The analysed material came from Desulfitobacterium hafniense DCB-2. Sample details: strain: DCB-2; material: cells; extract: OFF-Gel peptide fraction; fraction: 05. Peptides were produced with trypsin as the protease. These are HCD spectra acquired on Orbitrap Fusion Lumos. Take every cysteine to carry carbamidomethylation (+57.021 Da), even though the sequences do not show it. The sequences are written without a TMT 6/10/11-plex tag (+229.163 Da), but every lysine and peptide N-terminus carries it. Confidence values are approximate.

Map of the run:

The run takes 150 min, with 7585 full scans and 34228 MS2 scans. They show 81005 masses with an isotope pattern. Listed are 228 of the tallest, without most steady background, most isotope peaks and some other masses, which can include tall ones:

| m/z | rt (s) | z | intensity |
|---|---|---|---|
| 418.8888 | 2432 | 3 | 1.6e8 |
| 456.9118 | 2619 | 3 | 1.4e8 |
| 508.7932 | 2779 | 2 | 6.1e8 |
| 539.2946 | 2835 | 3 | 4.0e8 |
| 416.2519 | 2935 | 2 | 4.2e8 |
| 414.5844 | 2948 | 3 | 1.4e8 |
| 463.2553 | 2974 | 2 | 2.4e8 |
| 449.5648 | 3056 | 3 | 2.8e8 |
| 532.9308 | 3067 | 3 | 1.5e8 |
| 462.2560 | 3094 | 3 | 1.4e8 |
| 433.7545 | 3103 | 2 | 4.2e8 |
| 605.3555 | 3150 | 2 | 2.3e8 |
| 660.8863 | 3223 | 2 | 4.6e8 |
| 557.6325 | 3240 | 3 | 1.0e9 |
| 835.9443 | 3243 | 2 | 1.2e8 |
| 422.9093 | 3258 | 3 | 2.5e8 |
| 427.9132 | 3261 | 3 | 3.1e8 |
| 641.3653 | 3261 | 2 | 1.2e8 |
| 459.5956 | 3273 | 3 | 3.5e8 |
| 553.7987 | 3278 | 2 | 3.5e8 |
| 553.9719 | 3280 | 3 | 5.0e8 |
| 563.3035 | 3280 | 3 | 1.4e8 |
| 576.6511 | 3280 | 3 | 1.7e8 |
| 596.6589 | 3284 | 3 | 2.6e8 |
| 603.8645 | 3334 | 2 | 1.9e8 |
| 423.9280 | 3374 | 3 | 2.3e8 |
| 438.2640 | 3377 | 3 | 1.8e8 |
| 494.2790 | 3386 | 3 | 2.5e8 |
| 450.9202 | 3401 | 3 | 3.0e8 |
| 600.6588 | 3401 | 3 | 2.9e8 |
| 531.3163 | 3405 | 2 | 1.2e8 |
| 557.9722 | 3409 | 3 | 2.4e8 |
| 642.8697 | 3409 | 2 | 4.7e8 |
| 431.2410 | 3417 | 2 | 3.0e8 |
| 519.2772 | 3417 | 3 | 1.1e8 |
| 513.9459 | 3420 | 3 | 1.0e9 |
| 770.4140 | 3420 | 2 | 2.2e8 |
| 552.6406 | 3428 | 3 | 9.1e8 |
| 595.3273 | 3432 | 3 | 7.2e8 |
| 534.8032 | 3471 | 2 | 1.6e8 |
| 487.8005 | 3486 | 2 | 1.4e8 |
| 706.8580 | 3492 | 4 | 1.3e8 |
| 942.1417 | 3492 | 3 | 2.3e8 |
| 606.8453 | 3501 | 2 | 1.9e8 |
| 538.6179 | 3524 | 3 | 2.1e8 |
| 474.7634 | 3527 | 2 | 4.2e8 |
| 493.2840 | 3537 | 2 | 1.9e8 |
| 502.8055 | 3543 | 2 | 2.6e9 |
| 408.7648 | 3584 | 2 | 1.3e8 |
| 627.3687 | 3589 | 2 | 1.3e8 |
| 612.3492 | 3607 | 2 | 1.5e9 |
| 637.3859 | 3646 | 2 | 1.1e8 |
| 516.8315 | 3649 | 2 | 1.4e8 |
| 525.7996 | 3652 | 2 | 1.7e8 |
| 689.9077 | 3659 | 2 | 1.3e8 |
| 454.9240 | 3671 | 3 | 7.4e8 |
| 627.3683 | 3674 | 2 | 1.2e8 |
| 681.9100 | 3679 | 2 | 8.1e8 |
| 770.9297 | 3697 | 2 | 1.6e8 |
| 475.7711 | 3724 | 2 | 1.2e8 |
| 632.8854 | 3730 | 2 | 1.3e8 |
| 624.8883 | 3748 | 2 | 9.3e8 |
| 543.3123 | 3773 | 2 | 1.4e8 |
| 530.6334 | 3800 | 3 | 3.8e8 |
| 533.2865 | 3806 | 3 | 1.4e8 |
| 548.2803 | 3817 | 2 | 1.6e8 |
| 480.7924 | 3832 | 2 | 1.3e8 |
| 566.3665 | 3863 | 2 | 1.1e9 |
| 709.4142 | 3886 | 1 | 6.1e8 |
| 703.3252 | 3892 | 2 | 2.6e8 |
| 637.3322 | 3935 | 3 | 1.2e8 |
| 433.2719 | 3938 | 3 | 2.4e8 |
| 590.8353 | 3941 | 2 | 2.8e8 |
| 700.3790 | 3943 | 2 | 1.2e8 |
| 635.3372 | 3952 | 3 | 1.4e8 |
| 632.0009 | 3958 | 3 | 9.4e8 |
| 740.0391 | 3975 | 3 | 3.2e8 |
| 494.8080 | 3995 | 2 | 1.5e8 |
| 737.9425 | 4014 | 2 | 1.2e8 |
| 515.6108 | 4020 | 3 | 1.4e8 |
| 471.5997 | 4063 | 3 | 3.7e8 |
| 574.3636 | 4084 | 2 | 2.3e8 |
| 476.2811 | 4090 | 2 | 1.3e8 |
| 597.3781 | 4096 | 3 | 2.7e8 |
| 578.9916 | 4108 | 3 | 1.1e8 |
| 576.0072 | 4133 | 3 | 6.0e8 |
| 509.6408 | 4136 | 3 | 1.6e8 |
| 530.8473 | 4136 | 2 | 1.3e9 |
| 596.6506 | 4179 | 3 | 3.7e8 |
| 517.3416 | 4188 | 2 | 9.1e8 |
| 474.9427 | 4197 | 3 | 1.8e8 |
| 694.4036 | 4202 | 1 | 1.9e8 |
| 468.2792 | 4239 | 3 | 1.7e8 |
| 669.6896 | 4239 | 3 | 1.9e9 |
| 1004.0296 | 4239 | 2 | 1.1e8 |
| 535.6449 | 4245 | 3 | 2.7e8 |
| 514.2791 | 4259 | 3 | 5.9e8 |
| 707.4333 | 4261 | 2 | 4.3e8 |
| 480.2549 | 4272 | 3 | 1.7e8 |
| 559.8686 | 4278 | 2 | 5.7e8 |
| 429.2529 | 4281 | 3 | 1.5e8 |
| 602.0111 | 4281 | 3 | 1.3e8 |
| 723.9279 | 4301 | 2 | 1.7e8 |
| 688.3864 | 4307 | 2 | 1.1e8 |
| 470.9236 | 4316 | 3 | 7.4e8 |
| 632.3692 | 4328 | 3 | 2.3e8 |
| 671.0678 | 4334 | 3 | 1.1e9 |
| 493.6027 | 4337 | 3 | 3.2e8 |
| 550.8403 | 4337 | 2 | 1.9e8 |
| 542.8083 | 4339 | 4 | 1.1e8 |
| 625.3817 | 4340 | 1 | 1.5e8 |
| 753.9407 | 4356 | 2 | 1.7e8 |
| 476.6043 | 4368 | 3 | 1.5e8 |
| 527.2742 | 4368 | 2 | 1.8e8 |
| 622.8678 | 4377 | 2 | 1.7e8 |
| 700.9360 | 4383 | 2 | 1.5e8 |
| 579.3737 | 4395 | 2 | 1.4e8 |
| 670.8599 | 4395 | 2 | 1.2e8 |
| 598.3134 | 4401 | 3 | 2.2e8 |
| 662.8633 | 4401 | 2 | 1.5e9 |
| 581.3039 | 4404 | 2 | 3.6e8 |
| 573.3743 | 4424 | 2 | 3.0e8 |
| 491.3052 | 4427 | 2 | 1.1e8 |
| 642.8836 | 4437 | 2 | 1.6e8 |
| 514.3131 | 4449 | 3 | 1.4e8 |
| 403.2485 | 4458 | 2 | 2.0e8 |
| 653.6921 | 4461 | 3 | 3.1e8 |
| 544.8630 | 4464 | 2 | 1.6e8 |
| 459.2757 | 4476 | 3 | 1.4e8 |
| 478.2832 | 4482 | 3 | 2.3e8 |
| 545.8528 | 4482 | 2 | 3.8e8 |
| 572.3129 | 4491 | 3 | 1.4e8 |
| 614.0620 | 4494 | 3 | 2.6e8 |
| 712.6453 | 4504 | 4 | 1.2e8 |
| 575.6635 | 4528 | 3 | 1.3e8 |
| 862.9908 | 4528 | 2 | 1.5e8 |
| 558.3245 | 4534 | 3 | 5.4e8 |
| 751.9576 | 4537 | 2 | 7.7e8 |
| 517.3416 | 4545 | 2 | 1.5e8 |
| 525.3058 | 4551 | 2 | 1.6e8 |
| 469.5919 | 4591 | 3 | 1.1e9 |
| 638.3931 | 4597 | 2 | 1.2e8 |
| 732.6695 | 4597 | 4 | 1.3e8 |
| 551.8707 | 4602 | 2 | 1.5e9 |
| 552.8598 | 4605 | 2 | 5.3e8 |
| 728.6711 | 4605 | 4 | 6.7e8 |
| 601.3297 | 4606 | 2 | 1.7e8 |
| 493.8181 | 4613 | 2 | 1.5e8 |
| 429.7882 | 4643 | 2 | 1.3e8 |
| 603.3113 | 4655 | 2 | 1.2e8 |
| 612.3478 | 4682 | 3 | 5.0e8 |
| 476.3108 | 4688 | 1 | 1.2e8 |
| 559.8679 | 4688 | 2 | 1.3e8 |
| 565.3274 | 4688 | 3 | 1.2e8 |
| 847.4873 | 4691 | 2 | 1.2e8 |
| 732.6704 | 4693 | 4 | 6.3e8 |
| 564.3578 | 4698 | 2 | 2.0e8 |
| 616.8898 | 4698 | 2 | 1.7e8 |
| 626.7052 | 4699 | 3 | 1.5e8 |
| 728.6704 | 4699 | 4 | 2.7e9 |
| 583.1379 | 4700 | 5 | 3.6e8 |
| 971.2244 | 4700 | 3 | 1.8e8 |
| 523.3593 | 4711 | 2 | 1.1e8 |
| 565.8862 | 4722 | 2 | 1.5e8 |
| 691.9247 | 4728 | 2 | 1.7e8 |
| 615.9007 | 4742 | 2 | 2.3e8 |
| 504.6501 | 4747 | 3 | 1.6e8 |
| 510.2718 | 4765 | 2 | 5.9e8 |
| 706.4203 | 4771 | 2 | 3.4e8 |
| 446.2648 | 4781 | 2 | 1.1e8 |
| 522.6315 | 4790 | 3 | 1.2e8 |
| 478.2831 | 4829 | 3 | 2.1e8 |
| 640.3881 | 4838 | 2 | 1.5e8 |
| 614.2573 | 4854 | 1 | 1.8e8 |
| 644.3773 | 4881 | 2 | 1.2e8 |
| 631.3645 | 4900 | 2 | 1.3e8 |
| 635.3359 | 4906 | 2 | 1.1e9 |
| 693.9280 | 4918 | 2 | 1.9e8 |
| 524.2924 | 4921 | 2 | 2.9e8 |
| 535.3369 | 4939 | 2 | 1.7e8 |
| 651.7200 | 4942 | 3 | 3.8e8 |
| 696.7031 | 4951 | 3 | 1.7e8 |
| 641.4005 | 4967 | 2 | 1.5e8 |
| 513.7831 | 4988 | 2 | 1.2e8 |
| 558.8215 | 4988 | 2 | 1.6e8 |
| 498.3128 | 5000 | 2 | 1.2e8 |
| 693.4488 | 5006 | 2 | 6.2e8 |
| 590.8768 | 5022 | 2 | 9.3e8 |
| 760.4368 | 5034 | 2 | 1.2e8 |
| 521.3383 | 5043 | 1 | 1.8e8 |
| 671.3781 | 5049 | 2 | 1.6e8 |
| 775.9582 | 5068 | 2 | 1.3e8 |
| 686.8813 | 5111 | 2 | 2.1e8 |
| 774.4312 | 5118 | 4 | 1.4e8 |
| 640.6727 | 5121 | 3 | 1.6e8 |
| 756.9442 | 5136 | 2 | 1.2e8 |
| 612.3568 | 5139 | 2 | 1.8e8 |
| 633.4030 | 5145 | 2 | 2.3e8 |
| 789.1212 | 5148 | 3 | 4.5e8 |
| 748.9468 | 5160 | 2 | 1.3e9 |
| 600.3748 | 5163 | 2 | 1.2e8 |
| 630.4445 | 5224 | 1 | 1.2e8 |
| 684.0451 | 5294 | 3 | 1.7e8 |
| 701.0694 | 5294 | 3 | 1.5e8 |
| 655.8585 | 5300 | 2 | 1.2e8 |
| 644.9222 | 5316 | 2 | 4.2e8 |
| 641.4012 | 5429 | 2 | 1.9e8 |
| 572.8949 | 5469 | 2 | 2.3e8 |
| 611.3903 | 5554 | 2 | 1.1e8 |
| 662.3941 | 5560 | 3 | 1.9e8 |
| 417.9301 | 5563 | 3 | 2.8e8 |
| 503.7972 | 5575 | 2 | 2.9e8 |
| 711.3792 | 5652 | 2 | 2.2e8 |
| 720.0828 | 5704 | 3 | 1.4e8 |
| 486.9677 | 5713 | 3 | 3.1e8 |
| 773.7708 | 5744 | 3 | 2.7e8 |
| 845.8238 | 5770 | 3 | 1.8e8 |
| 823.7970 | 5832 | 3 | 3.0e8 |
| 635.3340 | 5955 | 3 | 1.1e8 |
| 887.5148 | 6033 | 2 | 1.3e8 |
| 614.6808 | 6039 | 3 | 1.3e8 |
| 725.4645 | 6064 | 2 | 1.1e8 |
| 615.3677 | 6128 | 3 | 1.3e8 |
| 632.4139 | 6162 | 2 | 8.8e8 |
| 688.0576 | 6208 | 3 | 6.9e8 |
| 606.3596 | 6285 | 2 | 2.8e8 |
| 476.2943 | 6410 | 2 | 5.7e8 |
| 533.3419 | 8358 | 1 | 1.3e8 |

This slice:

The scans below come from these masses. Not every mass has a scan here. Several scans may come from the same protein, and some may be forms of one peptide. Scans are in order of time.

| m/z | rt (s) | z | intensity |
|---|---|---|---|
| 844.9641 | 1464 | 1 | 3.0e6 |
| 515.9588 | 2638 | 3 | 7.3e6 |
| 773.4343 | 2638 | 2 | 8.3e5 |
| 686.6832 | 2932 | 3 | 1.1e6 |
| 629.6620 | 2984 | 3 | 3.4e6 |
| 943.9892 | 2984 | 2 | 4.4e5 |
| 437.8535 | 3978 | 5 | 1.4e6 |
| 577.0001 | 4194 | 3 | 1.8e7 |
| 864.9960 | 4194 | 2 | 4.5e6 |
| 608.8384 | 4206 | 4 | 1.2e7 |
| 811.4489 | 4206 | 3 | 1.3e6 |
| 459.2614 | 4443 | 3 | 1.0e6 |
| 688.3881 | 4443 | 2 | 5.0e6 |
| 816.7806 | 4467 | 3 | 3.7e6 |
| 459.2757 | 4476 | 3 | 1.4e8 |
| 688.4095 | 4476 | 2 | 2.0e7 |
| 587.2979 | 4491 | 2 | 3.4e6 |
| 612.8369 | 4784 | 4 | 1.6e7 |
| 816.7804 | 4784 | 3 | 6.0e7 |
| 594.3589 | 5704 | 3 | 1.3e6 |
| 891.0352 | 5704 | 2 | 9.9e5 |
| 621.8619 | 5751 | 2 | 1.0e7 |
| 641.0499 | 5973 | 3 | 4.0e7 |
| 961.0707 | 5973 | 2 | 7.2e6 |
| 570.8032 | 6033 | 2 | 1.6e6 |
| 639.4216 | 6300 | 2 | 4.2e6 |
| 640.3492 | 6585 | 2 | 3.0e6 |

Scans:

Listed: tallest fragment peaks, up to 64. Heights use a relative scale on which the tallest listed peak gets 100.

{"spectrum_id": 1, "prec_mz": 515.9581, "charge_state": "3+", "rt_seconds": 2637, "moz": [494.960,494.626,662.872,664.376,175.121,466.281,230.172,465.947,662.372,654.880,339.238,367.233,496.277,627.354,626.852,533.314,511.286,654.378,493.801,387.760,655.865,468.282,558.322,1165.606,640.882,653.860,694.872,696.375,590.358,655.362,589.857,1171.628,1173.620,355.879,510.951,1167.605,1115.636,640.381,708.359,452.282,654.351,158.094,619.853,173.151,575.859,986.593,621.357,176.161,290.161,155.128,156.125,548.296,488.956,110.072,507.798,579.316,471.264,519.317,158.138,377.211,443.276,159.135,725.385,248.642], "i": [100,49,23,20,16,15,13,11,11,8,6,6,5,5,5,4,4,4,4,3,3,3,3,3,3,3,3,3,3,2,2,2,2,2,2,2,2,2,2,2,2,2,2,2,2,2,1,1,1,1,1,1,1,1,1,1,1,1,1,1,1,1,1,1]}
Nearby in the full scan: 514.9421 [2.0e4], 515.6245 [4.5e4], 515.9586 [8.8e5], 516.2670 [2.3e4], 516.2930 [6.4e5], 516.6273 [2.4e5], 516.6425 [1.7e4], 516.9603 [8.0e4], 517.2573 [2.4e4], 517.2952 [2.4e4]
Interpreted peaks: 175.121 y1 | 387.760 y4++ | 452.282 y5++ | 367.233 b1 | 496.277 b2 | 248.642 b2++ | 158.094 y1-NH3 | 443.276 y5-H2O++ | 986.593 y6-CH4SO | 1115.636 y7-CH4SO | 579.316 b3-CH4SO | 708.359 b4-CH4SO | 339.238 a1 | 468.282 a2 | 494.626 precursor-CH4SO+++ | 110.072 imm(H) | 230.172 cleaved tag
Interpretation: HEM[+15.9949]EKLER (90%)
Source protein: Small ribosomal subunit protein uS2 (rpsB, B8FRG5)

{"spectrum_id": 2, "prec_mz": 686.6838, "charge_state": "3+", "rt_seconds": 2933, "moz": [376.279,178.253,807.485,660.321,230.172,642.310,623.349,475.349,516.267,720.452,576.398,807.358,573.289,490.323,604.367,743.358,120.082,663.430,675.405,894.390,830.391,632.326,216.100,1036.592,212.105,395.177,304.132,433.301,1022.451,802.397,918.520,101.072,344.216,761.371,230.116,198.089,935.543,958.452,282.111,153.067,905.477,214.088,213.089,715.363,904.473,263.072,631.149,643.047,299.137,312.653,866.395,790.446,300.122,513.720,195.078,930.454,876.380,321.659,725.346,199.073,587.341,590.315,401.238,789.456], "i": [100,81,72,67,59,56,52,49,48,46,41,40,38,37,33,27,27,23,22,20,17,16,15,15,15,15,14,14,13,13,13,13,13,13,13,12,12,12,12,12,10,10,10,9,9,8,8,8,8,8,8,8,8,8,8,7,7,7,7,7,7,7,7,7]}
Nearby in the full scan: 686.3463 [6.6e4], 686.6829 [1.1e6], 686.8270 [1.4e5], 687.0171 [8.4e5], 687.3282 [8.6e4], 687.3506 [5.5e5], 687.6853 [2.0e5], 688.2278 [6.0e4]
Interpreted peaks: 376.279 y1 | 475.349 y2 | 576.398 y3 | 663.430 y4 | 720.452 y5 | 807.485 y6 | 935.543 y7 | 1036.592 y8 | 344.216 b1 | 401.238 b2 | 516.267 b3 | 573.289 b4 | 660.321 b5 | 807.358 b6 | 894.390 b7 | 1022.451 b8 | 918.520 y7-NH3 | 642.310 b5-H2O | 743.358 b6-CH4SO | 830.391 b7-CH4SO | 876.380 b7-H2O | 958.452 b8-CH4SO | 632.326 a5 | 866.395 a7 | 198.089 internal SQ-H2O | 212.105 internal QT-H2O | 216.100 internal SQ | 230.116 internal QT | 101.072 imm(Q) | 230.172 cleaved tag
Interpretation: NGDGSM[+15.9949]SQTQSGSTVK (99%)
Source protein: Protease 1 (P15636, Achromobacter lyticus), a common contaminant

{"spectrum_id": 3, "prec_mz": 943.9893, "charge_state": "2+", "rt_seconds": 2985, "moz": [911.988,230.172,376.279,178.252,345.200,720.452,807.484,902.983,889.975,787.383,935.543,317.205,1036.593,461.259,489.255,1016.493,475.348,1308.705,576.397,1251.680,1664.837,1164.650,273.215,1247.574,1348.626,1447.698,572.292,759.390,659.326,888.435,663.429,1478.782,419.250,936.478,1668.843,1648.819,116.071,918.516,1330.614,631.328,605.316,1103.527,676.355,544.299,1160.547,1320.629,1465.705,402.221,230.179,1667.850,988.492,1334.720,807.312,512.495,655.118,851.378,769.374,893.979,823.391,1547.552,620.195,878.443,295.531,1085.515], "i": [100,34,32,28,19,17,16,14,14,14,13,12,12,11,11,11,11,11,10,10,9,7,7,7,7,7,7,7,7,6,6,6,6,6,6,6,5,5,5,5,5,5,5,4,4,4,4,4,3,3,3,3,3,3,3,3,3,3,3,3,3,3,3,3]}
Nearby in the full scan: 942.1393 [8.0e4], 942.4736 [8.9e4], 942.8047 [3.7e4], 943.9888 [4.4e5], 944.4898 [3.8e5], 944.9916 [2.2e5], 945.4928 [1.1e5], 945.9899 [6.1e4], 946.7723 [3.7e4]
Against scan 2, this peptide measures about 171.07 Da lighter. Shared peaks include that scan's y1, y2, y3, y4, y5, y6, y7 and y8. Shifted by that mass: that scan's b3 to 345.200 (b1 here), b4 to 402.221 (b2 here), b5 to 489.255 (b3 here), b8 to 851.378 (b6 here).
Interpreted peaks: 376.279 y1 | 475.348 y2 | 576.397 y3 | 663.429 y4 | 720.452 y5 | 807.484 y6 | 935.543 y7 | 1036.593 y8 | 1164.650 y9 | 1251.680 y10 | 345.200 b1 | 402.221 b2 | 489.255 b3 | 851.378 b6 | 918.516 y7-NH3 | 1334.720 y11-CH4SO | 1478.782 y13-CH4SO | 572.292 b4-CH4SO | 659.326 b5-CH4SO | 787.383 b6-CH4SO | 888.435 b7-CH4SO | 1016.493 b8-CH4SO | 1103.527 b9-CH4SO | 1160.547 b10-CH4SO | 1247.574 b11-CH4SO | 1348.626 b12-CH4SO | 1447.698 b13-CH4SO | 317.205 a1 | 461.259 a3 | 823.391 a6 | 911.988 precursor-CH4SO++ | 230.172 cleaved tag
Interpretation: DGSM[+15.9949]SQTQSGSTVK (99%)
Source protein: Protease 1 (P15636, Achromobacter lyticus), a common contaminant

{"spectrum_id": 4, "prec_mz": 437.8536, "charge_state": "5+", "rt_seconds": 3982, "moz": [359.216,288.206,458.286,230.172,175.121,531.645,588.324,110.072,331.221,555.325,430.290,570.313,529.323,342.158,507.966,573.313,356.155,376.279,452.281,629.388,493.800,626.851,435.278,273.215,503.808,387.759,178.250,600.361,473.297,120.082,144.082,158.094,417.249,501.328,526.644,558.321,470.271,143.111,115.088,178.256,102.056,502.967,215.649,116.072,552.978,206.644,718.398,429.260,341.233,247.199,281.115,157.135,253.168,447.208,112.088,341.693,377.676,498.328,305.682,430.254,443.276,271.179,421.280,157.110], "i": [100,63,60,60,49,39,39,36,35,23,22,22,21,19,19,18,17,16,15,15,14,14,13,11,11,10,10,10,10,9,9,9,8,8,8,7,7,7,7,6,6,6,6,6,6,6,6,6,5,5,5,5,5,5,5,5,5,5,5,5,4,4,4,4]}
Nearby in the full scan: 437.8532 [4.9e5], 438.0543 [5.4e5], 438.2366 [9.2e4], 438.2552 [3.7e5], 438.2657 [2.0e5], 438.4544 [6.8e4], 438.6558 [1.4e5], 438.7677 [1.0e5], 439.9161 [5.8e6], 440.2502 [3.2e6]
Compared with scan 1, the neutral mass is about 639.38 Da heavier. Shared peaks include that scan's y1, y4++ and y5++.
Interpreted peaks: 175.121 y1 | 417.249 y3 | 387.759 y4++ | 452.281 y5++ | 552.978 y11+++ | 359.216 b1 | 458.286 b2 | 529.323 b3 | 600.361 b4 | 435.278 b6++ | 503.808 b7++ | 157.110 y1-H2O | 158.094 y1-NH3 | 443.276 y5-H2O++ | 331.221 a1 | 430.290 a2 | 501.328 a3 | 341.233 internal ALR | 102.056 imm(E) | 110.072 imm(H) | 112.088 imm(R-NH3) | 230.172 cleaved tag
Interpretation: EVAALRHEM[+15.9949]EKLER (99%)
Source protein: Small ribosomal subunit protein uS2 (rpsB, B8FRG5)

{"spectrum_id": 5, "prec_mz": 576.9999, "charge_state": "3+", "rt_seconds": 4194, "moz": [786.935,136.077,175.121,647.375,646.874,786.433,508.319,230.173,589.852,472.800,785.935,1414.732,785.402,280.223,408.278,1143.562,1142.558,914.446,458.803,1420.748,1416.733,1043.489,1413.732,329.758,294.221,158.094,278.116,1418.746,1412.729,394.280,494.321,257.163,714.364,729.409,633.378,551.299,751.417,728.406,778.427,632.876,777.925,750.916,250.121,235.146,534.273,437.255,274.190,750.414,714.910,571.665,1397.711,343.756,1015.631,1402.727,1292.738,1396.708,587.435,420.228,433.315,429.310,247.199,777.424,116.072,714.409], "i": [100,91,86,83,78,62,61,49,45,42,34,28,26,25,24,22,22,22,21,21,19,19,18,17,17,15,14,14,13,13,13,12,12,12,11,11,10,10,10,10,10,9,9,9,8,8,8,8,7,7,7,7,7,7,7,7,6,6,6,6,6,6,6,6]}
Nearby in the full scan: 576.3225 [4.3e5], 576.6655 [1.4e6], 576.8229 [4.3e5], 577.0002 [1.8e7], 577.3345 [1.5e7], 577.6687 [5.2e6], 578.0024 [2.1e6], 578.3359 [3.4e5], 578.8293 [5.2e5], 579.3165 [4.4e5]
Interpreted peaks: 175.121 y1 | 274.190 y2 | 437.255 y3 | 551.299 y4 | 714.364 y5 | 785.402 y6 | 914.446 y7 | 1043.489 y8 | 1142.558 y9 | 587.435 b1 | 294.221 b1++ | 343.756 b2++ | 408.278 b3++ | 472.800 b4++ | 1015.631 b5 | 508.319 b5++ | 589.852 b6++ | 1292.738 b7 | 646.874 b7++ | 728.406 b8++ | 158.094 y1-NH3 | 257.163 y2-NH3 | 420.228 y3-NH3 | 534.273 y4-NH3 | 250.121 internal YN-CO | 278.116 internal YN | 136.077 imm(Y) | 230.173 cleaved tag | 647.375 b7++ 13C | 1143.562 y9 13C
Interpretation: KVEEAYNYVR (99%)
Source protein: Small ribosomal subunit protein uS2 (rpsB, B8FRG5)

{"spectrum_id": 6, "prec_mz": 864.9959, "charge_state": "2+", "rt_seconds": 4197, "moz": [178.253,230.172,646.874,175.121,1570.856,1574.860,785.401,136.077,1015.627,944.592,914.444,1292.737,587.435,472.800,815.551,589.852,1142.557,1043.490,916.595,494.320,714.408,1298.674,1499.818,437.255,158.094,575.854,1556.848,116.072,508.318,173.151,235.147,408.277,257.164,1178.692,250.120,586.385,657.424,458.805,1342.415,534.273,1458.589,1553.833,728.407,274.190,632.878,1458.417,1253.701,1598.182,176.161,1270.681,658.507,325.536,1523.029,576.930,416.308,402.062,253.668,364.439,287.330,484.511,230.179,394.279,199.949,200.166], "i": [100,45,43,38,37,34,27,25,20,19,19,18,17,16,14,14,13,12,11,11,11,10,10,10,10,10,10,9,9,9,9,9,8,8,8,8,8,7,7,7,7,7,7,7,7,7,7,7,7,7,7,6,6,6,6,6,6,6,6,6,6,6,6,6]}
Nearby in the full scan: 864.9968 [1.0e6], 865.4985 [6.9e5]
Same neutral mass as scan 5, in a different charge state and at about the same time. The peaks in common include that scan's b8++, y1, y2, y3, y6, y7, y8 and y9.
Interpreted peaks: 175.121 y1 | 274.190 y2 | 437.255 y3 | 785.401 y6 | 914.444 y7 | 1043.490 y8 | 1142.557 y9 | 587.435 b1 | 815.551 b3 | 944.592 b4 | 1015.627 b5 | 508.318 b5++ | 1178.692 b6 | 589.852 b6++ | 1292.737 b7 | 646.874 b7++ | 728.407 b8++ | 158.094 y1-NH3 | 257.164 y2-NH3 | 534.273 y4-NH3 | 658.507 a2 | 916.595 a4 | 136.077 imm(Y) | 230.172 cleaved tag
Interpretation: KVEEAYNYVR (99%)
Source protein: Small ribosomal subunit protein uS2 (rpsB, B8FRG5)

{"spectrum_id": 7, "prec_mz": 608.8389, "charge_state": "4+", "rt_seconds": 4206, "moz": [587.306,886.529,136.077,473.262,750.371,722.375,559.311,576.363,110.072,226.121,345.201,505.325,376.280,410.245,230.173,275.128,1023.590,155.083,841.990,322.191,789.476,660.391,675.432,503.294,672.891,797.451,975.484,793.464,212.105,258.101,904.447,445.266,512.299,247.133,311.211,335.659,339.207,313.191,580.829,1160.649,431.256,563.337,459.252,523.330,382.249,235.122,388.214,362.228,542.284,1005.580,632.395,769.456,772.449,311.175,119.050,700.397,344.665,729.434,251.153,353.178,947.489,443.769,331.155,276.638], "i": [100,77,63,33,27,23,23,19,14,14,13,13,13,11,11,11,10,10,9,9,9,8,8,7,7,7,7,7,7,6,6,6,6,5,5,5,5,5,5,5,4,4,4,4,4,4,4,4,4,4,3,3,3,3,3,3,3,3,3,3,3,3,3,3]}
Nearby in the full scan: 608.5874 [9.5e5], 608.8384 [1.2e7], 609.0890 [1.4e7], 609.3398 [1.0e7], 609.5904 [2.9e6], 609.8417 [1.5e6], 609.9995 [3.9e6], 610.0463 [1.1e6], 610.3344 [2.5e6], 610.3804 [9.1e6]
Interpreted peaks: 376.280 y1 | 505.325 y2 | 576.363 y3 | 675.432 y4 | 789.476 y5 | 886.529 y6 | 443.769 y6++ | 1023.590 y7 | 512.299 y7++ | 1160.649 y8 | 580.829 y8++ | 672.891 y10++ | 729.434 y11++ | 793.464 y13++ | 841.990 y14++ | 345.201 b1 | 473.262 b2 | 587.306 b3 | 750.371 b4 | 904.447 b6 | 975.484 b7 | 772.449 y5-NH3 | 1005.580 y7-H2O | 503.294 y7-H2O++ | 445.266 a2 | 559.311 a3 | 722.375 a4 | 947.489 a7 | 155.083 internal PG | 212.105 internal PN | 226.121 internal PGA | 235.122 internal HP | 247.133 internal HH-CO | 251.153 internal IH | 275.128 internal HH | 311.175 internal PNV | 313.191 internal GAIA | 322.191 internal AIH | 339.207 internal PGAI | 388.214 internal IHH | 410.245 internal PGAIA | 459.252 internal AIHH | 523.330 internal PGAIAI | 110.072 imm(H) | 136.077 imm(Y) | 230.173 cleaved tag
Interpretation: DQNYPGAIAIHHPNVAEK (99%)
Source protein: Protease 1 (P15636, Achromobacter lyticus), a common contaminant

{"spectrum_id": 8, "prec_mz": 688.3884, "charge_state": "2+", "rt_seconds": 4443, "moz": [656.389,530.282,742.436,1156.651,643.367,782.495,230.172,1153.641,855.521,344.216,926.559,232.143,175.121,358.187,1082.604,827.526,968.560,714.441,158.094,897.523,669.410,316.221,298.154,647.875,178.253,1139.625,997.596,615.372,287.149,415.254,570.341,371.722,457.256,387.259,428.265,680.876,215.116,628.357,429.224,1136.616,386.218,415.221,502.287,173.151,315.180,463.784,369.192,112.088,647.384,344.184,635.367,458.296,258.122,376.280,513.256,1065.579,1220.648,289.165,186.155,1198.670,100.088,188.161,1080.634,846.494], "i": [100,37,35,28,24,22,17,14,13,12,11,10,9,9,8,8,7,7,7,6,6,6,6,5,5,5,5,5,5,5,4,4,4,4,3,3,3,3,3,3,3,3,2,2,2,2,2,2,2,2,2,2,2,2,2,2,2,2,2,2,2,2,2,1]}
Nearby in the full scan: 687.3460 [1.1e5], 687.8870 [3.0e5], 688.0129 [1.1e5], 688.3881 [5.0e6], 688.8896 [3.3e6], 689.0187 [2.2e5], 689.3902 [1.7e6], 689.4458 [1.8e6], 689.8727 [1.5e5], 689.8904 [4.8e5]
Interpreted peaks: 175.121 y1 | 232.143 y2 | 846.494 y8 | 344.216 b1 | 415.254 b2 | 530.282 b3 | 643.367 b4 | 742.436 b5 | 855.521 b6 | 926.559 b7 | 997.596 b8 | 158.094 y1-NH3 | 215.116 y2-NH3 | 315.180 y3-CH4SO | 386.218 y4-CH4SO | 457.256 y5-CH4SO | 570.341 y6-CH4SO | 669.410 y7-CH4SO | 782.495 y8-CH4SO | 897.523 y9-CH4SO | 968.560 y10-CH4SO | 513.256 b3-NH3 | 1080.634 b9-CH4SO | 316.221 a1 | 387.259 a2 | 502.287 a3 | 615.372 a4 | 714.441 a5 | 827.526 a6 | 656.389 precursor-CH4SO++ | 112.088 imm(R-NH3) | 230.172 cleaved tag
Interpretation: NADIVIAAM[+15.9949]GR (99%)
Source protein: Bifunctional protein FolD (folD, B8FUX8)

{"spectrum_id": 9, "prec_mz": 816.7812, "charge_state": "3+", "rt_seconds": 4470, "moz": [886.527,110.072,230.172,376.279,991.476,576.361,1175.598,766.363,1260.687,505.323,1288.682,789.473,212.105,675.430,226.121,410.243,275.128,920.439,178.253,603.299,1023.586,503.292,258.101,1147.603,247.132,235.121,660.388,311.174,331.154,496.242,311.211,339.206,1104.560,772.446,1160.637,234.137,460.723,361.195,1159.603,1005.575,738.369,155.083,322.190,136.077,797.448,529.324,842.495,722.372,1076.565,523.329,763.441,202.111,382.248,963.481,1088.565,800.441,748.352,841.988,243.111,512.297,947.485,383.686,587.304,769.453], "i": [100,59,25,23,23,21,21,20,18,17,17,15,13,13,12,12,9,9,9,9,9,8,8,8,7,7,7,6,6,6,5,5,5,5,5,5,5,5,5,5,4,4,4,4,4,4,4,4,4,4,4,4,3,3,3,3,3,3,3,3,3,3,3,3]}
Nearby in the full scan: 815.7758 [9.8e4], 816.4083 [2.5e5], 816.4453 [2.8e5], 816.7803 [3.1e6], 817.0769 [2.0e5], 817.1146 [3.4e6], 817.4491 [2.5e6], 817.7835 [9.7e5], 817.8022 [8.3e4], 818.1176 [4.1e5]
Interpreted peaks: nothing assigned
Interpretation: unidentified

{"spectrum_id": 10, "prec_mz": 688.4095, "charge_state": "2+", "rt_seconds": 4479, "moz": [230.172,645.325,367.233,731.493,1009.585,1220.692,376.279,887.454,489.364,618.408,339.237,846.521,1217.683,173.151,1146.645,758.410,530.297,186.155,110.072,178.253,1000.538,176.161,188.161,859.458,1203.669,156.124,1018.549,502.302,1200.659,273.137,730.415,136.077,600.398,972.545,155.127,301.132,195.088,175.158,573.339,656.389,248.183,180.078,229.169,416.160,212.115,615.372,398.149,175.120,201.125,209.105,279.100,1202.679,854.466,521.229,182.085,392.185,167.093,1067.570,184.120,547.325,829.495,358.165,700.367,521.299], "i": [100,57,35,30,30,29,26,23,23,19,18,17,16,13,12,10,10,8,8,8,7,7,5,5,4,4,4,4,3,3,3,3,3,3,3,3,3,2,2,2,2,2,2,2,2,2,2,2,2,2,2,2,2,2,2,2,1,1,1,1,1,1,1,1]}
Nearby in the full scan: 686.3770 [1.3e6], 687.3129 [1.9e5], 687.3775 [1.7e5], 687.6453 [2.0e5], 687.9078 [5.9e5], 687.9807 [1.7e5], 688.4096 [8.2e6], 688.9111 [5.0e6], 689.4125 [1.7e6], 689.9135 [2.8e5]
Interpreted peaks: 376.279 y1 | 489.364 y2 | 618.408 y3 | 731.493 y4 | 846.521 y5 | 1009.585 y6 | 367.233 b1 | 530.297 b2 | 645.325 b3 | 758.410 b4 | 887.454 b5 | 1000.538 b6 | 600.398 y3-H2O | 829.495 y5-NH3 | 339.237 a1 | 502.302 a2 | 730.415 a4 | 859.458 a5 | 972.545 a6 | 279.100 internal YD | 358.165 internal DIE | 392.185 internal YDI | 521.229 internal YDIE | 110.072 imm(H) | 136.077 imm(Y) | 230.172 cleaved tag
Interpretation: HYDIELK (99%)
Source protein: Bifunctional protein FolD (folD, B8FUX8)

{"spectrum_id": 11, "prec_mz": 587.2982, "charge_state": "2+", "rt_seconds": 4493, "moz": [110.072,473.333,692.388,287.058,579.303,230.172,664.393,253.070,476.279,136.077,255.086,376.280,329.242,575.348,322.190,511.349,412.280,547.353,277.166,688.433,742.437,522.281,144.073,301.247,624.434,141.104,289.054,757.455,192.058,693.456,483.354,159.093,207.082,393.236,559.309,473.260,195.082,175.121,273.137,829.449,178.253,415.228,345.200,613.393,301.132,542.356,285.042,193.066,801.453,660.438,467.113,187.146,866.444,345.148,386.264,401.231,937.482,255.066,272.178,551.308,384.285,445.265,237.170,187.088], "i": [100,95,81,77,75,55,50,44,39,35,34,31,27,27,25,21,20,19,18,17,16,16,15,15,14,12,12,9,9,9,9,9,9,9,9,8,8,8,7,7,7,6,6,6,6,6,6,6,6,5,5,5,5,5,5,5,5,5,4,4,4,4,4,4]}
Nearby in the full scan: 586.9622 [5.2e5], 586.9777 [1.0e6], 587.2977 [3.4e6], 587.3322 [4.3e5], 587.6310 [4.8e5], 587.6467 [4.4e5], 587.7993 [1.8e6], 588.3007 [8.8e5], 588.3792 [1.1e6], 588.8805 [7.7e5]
Interpreted peaks: 345.148 y2 | 393.236 b1 | 522.281 b2 | 579.303 b3 | 692.388 b4 | 829.449 b5 | 415.228 b5++ | 551.308 a3 | 664.393 a4 | 801.453 a5 | 110.072 imm(H) | 136.077 imm(Y) | 230.172 cleaved tag
Interpretation: YEGIHYY (85%) or something else (15%)
Source protein: Glycogen synthase (glgA, B8G1G3)

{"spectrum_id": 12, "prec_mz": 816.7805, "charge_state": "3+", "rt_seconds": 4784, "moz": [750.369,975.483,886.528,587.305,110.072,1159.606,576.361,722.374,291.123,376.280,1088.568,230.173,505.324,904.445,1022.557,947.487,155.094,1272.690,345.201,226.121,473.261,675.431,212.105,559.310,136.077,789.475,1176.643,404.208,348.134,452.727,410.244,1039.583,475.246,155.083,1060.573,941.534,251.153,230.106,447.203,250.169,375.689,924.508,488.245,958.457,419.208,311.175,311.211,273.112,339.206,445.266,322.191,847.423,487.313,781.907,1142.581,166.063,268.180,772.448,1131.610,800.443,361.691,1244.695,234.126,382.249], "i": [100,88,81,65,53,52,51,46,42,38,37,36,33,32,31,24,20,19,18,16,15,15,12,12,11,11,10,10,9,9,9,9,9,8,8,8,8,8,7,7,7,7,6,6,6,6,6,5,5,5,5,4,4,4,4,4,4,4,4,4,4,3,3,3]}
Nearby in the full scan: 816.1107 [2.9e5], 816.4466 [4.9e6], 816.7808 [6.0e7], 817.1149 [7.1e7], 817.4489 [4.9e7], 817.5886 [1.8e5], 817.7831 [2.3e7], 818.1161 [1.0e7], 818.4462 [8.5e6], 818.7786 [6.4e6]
Against scan 7, the neutral mass is about 15.99 Da heavier. The peaks in common include scan 7's b6, b7, y1, y2, y3, y4, y5 and y6. Shifted by that mass: scan 7's y7 to 1039.583, y8 to 1176.643.
Interpreted peaks: 376.280 y1 | 505.324 y2 | 576.361 y3 | 675.431 y4 | 789.475 y5 | 886.528 y6 | 1039.583 y7 | 1176.643 y8 | 345.201 b1 | 473.261 b2 | 587.305 b3 | 750.369 b4 | 847.423 b5 | 904.445 b6 | 975.483 b7 | 1088.568 b8 | 1159.606 b9 | 1272.690 b10 | 781.907 b12++ | 487.313 y2-H2O | 772.448 y5-NH3 | 1022.557 y7-NH3 | 958.457 b7-NH3 | 1142.581 b9-NH3 | 445.266 a2 | 559.310 a3 | 722.374 a4 | 947.487 a7 | 1060.573 a8 | 1131.610 a9 | 1244.695 a10 | 155.083 internal PG | 212.105 internal PN | 226.121 internal PGA | 251.153 internal IH | 291.123 internal HH[+15.9949] | 311.175 internal PNV | 322.191 internal AIH | 339.206 internal PGAI | 404.208 internal IHH[+15.9949] | 410.244 internal PGAIA | 475.246 internal AIHH[+15.9949] | 110.072 imm(H) | 136.077 imm(Y) | 230.173 cleaved tag
Interpretation: DQNYPGAIAIHH[+15.9949]PNVAEK (75%) or something else (25%)
Source protein: Protease 1 (P15636, Achromobacter lyticus), a common contaminant, if the peptide is right

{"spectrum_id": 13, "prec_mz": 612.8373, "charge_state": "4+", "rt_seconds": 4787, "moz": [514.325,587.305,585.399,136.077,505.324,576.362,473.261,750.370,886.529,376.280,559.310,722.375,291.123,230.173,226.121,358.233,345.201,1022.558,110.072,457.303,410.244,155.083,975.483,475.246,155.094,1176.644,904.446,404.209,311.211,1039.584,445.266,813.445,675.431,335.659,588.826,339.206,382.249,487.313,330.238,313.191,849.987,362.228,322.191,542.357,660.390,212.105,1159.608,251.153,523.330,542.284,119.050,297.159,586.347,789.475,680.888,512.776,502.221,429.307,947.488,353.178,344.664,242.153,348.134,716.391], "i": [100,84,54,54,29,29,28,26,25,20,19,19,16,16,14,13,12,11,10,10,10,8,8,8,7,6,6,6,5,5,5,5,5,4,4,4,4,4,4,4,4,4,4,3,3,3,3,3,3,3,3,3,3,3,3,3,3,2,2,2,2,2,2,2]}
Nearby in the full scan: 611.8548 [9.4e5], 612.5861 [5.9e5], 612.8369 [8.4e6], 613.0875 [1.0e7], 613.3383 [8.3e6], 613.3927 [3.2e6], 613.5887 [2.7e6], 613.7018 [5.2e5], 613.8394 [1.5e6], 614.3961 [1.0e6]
Against scan 7, the neutral mass is about 15.99 Da heavier. Recurring here: that scan's b6, b7, y1, y2, y3, y4, y5 and y6. Moved by the same mass, divided by the ion's charge: scan 7's y7 to 1039.584, y8 to 1176.644, y8++ to 588.826, y10++ to 680.888, y14++ to 849.987.
Interpreted peaks: 376.280 y1 | 505.324 y2 | 576.362 y3 | 675.431 y4 | 789.475 y5 | 886.529 y6 | 1039.584 y7 | 1176.644 y8 | 588.826 y8++ | 680.888 y10++ | 849.987 y14++ | 345.201 b1 | 473.261 b2 | 587.305 b3 | 750.370 b4 | 904.446 b6 | 975.483 b7 | 1159.608 b9 | 487.313 y2-H2O | 1022.558 y7-NH3 | 445.266 a2 | 559.310 a3 | 722.375 a4 | 947.488 a7 | 155.083 internal PG | 212.105 internal PN | 226.121 internal PGA | 242.153 internal GAI | 251.153 internal IH | 291.123 internal HH[+15.9949] | 313.191 internal GAIA | 322.191 internal AIH | 339.206 internal PGAI | 404.209 internal IHH[+15.9949] | 410.244 internal PGAIA | 475.246 internal AIHH[+15.9949] | 502.221 internal HH[+15.9949]PN | 523.330 internal PGAIAI | 110.072 imm(H) | 136.077 imm(Y) | 230.173 cleaved tag
Interpretation: DQNYPGAIAIHH[+15.9949]PNVAEK (85%) or something else (15%)
Source protein: Protease 1 (P15636, Achromobacter lyticus), a common contaminant

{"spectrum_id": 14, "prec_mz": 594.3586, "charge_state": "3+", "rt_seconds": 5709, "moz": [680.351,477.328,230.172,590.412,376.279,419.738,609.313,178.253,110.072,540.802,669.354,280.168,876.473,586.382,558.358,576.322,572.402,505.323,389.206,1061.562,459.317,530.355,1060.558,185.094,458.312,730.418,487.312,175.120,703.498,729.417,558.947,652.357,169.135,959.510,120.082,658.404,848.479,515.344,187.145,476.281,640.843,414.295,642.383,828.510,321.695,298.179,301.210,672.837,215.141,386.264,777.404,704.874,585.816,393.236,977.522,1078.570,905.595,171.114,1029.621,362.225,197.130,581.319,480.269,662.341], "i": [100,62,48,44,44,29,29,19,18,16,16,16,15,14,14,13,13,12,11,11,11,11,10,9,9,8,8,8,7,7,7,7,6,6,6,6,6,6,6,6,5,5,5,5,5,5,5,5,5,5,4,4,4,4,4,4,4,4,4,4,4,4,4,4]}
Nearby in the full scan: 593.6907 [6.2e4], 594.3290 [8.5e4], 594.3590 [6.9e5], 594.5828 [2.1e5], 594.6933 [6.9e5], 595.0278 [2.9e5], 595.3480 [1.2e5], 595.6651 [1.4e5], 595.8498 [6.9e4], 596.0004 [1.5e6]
Interpreted peaks: 376.279 y1 | 477.328 y2 | 590.412 y3 | 703.498 y4 | 905.595 y6 | 393.236 b1 | 480.269 b2 | 609.313 b3 | 680.351 b4 | 777.404 b5 | 876.473 b6 | 977.522 b7 | 1078.570 b8 | 459.317 y2-H2O | 572.402 y3-H2O | 662.341 b4-H2O | 959.510 b7-H2O | 1060.558 b8-H2O | 581.319 a3 | 652.357 a4 | 848.479 a6 | 169.135 internal PV-CO | 187.145 internal TL-CO | 197.130 internal PV | 215.141 internal TL | 280.168 internal PVT-H2O | 298.179 internal PVT | 230.172 cleaved tag | 1061.562 b8-H2O 13C
Interpretation: YSEAPVTTLITK (99%)
Source protein: Metal-binding protein (Dhaf_4575, B8FWS8)

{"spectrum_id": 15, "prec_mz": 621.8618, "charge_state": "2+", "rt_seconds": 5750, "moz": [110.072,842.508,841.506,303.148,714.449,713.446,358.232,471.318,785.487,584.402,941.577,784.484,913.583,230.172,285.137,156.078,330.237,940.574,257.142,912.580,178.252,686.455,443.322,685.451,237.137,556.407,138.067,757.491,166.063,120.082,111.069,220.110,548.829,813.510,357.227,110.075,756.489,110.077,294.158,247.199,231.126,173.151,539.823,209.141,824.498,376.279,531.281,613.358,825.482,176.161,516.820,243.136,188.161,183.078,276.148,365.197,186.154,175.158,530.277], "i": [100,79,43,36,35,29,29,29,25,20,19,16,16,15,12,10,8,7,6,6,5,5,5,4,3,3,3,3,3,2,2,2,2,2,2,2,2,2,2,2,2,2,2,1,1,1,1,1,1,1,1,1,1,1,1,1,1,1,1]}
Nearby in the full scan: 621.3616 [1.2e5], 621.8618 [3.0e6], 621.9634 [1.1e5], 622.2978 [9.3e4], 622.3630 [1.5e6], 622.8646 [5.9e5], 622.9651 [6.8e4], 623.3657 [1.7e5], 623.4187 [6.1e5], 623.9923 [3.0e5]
Interpreted peaks: 303.148 y2 | 530.277 y5 | 358.232 b1 | 471.318 b2 | 584.402 b3 | 713.446 b4 | 784.484 b5 | 841.506 b6 | 940.574 b7 | 285.137 y2-H2O | 330.237 a1 | 443.322 a2 | 556.407 a3 | 685.451 a4 | 756.489 a5 | 813.510 a6 | 912.580 a7 | 209.141 internal VH-CO | 237.137 internal VH | 243.136 internal LE | 294.158 internal GVH | 365.197 internal AGVH | 110.072 imm(H) | 120.082 imm(F) | 230.172 cleaved tag
Interpretation: QLLEAGVHF (99%)
Source protein: Small ribosomal subunit protein uS2 (rpsB, B8FRG5)

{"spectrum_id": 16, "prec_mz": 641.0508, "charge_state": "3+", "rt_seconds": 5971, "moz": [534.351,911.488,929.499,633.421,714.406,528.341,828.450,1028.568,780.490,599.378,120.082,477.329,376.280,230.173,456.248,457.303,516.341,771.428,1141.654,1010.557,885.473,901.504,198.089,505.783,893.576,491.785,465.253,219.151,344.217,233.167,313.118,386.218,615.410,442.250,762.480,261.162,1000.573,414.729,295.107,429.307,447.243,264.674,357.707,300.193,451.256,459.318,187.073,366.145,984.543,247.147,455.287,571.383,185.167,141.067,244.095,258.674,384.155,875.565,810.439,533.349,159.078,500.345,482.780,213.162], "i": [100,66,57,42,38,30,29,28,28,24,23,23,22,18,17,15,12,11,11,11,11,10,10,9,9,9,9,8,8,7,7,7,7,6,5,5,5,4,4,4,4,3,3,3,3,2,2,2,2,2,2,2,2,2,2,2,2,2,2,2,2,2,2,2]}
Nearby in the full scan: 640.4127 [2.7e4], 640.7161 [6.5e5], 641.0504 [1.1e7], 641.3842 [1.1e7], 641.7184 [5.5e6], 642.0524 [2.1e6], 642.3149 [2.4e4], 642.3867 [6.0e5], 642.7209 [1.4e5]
Interpreted peaks: 376.280 y1 | 477.329 y2 | 534.351 y3 | 633.421 y4 | 780.490 y5 | 893.576 y6 | 344.217 b1 | 457.303 b2 | 528.341 b3 | 599.378 b4 | 714.406 b5 | 771.428 b6 | 828.450 b7 | 929.499 b8 | 1028.568 b9 | 1141.654 b10 | 459.318 y2-H2O | 516.341 y3-H2O | 258.674 y3-H2O++ | 615.410 y4-H2O | 762.480 y5-H2O | 875.565 y6-H2O | 810.439 b7-H2O | 911.488 b8-H2O | 1010.557 b9-H2O | 429.307 a2 | 500.345 a3 | 571.383 a4 | 901.504 a8 | 1000.573 a9 | 141.067 internal GT-H2O | 159.078 internal GT | 185.167 internal VL-CO | 187.073 internal AD | 213.162 internal VL | 219.151 internal FV-CO | 233.167 internal LF-CO | 244.095 internal ADG | 247.147 internal FV | 261.162 internal LF | 120.082 imm(F) | 230.173 cleaved tag
Interpretation: NLAADGGTVLFVGTK (99%)
Source protein: Small ribosomal subunit protein uS2 (rpsB, B8FRG5)

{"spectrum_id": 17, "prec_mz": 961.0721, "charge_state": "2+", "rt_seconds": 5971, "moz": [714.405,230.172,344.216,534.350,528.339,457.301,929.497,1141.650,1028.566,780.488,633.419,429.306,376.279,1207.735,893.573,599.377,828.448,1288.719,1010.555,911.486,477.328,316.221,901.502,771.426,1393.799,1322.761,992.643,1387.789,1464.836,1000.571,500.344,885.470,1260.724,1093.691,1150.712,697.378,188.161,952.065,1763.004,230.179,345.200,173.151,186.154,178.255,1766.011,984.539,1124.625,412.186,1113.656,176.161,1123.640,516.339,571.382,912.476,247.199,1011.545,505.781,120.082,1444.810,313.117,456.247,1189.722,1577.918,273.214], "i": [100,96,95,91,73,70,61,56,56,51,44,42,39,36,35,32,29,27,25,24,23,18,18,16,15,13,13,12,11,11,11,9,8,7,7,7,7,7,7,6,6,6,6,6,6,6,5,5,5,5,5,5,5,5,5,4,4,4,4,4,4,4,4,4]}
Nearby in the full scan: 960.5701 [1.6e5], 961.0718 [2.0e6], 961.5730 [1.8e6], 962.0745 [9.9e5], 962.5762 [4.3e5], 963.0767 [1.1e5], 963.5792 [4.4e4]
Same neutral mass as scan 16, in a different charge state and at about the same time. Recurring here: that scan's b9, b10, y1, y2, y3, y4, y5 and y6.
Interpreted peaks: 376.279 y1 | 477.328 y2 | 534.350 y3 | 633.419 y4 | 780.488 y5 | 893.573 y6 | 992.643 y7 | 1093.691 y8 | 1150.712 y9 | 1207.735 y10 | 1322.761 y11 | 1393.799 y12 | 1464.836 y13 | 1577.918 y14 | 344.216 b1 | 457.301 b2 | 528.339 b3 | 599.377 b4 | 714.405 b5 | 771.426 b6 | 828.448 b7 | 929.497 b8 | 1028.566 b9 | 1141.650 b10 | 1288.719 b11 | 1387.789 b12 | 1444.810 b13 | 516.339 y3-H2O | 1189.722 y10-H2O | 697.378 b5-NH3 | 911.486 b8-H2O | 912.476 b8-NH3 | 1010.555 b9-H2O | 1011.545 b9-NH3 | 1123.640 b10-H2O | 1124.625 b10-NH3 | 316.221 a1 | 429.306 a2 | 500.344 a3 | 571.382 a4 | 901.502 a8 | 1000.571 a9 | 1113.656 a10 | 1260.724 a11 | 952.065 precursor-H2O++ | 120.082 imm(F) | 230.172 cleaved tag
Interpretation: NLAADGGTVLFVGTK (99%)
Source protein: Small ribosomal subunit protein uS2 (rpsB, B8FRG5)

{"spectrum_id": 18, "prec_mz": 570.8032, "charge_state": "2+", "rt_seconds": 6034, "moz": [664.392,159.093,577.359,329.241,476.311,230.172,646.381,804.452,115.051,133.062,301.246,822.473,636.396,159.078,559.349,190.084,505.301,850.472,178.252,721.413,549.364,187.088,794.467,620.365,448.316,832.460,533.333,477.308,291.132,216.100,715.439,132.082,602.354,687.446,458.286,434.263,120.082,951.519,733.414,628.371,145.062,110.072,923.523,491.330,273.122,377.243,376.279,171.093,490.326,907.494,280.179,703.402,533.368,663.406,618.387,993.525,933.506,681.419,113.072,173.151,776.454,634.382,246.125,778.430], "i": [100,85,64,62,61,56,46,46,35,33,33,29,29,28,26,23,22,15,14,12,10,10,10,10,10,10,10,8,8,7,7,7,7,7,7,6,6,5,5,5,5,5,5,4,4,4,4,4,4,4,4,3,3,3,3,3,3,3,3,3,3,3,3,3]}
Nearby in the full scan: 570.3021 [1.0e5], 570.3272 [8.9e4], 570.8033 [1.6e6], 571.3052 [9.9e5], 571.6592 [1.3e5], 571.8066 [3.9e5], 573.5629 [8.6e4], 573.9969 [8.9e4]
Interpreted peaks: 133.062 y2 | 190.084 y3 | 291.132 y4 | 329.241 b1 | 476.311 b2 | 577.359 b3 | 664.392 b4 | 850.472 b5 | 951.519 b6 | 115.051 y2-H2O | 273.122 y4-H2O | 559.349 b3-H2O | 646.381 b4-H2O | 832.460 b5-H2O | 933.506 b6-H2O | 301.246 a1 | 448.316 a2 | 549.364 a3 | 636.396 a4 | 822.473 a5 | 923.523 a6 | 159.078 internal TG | 216.100 internal TGG | 120.082 imm(F) | 159.093 imm(W) | 230.172 cleaved tag
Interpretation: VFTSWTGGG (99%)
Source protein: Protease 1 (P15636, Achromobacter lyticus), a common contaminant

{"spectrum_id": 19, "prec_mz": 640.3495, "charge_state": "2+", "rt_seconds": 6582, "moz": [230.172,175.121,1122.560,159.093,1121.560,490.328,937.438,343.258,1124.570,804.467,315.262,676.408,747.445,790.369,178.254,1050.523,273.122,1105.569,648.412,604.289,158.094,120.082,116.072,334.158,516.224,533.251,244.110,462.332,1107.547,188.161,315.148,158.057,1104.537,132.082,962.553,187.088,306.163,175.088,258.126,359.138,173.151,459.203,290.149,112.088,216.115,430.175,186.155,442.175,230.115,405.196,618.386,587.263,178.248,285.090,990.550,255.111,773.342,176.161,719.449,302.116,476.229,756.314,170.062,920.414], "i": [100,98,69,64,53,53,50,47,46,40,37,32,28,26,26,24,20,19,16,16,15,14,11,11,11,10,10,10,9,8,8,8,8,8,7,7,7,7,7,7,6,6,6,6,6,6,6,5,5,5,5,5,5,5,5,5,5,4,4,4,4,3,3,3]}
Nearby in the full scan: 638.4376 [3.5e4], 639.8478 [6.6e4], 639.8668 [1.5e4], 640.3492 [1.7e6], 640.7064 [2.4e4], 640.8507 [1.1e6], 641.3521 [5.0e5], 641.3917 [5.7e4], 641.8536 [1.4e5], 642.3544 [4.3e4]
Interpreted peaks: 175.121 y1 | 290.149 y2 | 476.229 y3 | 533.251 y4 | 604.289 y5 | 790.369 y6 | 937.438 y7 | 343.258 b1 | 490.328 b2 | 676.408 b3 | 747.445 b4 | 804.467 b5 | 990.550 b6 | 1105.569 b7 | 158.094 y1-NH3 | 273.122 y2-NH3 | 459.203 y3-NH3 | 516.224 y4-NH3 | 258.126 y4-H2O++ | 587.263 y5-NH3 | 773.342 y6-NH3 | 920.414 y7-NH3 | 315.262 a1 | 462.332 a2 | 648.412 a3 | 719.449 a4 | 962.553 a6 | 216.115 internal GW-CO | 244.110 internal GW | 302.116 internal WD | 306.163 internal FW-CO | 315.148 internal WAG | 334.158 internal FW | 359.138 internal GWD | 405.196 internal FWA | 430.175 internal AGWD | 112.088 imm(R-NH3) | 120.082 imm(F) | 159.093 imm(W) | 230.172 cleaved tag
Interpretation: LFWAGWDR (99%)
Source protein: Protease 1 (P15636, Achromobacter lyticus), a common contaminant

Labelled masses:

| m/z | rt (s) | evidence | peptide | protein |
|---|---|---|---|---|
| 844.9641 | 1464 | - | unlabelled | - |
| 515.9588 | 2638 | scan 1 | HEM[+15.9949]EKLER | rpsB |
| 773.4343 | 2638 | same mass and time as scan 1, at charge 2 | HEM[+15.9949]EKLER | rpsB |
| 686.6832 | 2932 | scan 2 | NGDGSM[+15.9949]SQTQSGSTVK | Protease 1 (P15636) of Achromobacter lyticus, a contaminant |
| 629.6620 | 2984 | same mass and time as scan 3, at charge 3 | DGSM[+15.9949]SQTQSGSTVK | Protease 1 (P15636) of Achromobacter lyticus, a contaminant |
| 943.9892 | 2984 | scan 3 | DGSM[+15.9949]SQTQSGSTVK | Protease 1 (P15636) of Achromobacter lyticus, a contaminant |
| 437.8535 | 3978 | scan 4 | EVAALRHEM[+15.9949]EKLER | rpsB |
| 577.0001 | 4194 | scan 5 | KVEEAYNYVR | rpsB |
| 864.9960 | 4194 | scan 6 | KVEEAYNYVR | rpsB |
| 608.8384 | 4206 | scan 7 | DQNYPGAIAIHHPNVAEK | Protease 1 (P15636) of Achromobacter lyticus, a contaminant |
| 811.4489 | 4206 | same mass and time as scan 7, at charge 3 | DQNYPGAIAIHHPNVAEK | Protease 1 (P15636) of Achromobacter lyticus, a contaminant |
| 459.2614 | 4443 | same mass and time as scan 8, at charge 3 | NADIVIAAM[+15.9949]GR | folD |
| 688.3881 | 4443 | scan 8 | NADIVIAAM[+15.9949]GR | folD |
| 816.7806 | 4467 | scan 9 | unlabelled | - |
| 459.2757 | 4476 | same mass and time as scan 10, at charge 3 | HYDIELK | folD |
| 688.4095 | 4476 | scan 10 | HYDIELK | folD |
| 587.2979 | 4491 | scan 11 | YEGIHYY | glgA |
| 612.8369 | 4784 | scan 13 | DQNYPGAIAIHH[+15.9949]PNVAEK | Protease 1 (P15636) of Achromobacter lyticus, a contaminant |
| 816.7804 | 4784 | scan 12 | DQNYPGAIAIHH[+15.9949]PNVAEK (uncertain) | Protease 1 (P15636) of Achromobacter lyticus, a contaminant, if the peptide is right |
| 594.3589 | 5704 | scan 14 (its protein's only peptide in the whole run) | YSEAPVTTLITK | Metal-binding protein (B8FWS8) (rests on one peptide) |
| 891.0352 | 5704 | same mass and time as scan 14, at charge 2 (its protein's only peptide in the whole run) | YSEAPVTTLITK | Metal-binding protein (B8FWS8) (rests on one peptide) |
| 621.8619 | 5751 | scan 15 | QLLEAGVHF | rpsB |
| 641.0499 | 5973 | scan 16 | NLAADGGTVLFVGTK | rpsB |
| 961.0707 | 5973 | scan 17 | NLAADGGTVLFVGTK | rpsB |
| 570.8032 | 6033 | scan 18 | VFTSWTGGG | Protease 1 (P15636) of Achromobacter lyticus, a contaminant |
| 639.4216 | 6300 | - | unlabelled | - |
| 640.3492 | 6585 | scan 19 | LFWAGWDR | Protease 1 (P15636) of Achromobacter lyticus, a contaminant |

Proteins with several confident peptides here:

- Scans 1, 4, 5, 6, 15, 16 and 17: 5 peptides of Small ribosomal subunit protein uS2 (rpsB, B8FRG5). These scans cover residues 8-16, 49-73 and 133-146 of its 244 residues.
- Scans 2, 3, 7, 13, 18 and 19: 5 peptides of Protease 1 (P15636, Achromobacter lyticus), a common contaminant. These scans cover residues 296-311, 334-341, 343-360 and 435-443 of its 653 residues. Scan 12 may belong here too.
- Scans 8 and 10: 2 peptides of Bifunctional protein FolD (folD, B8FUX8). These scans cover residues 151-157 and 201-211 of its 281 residues.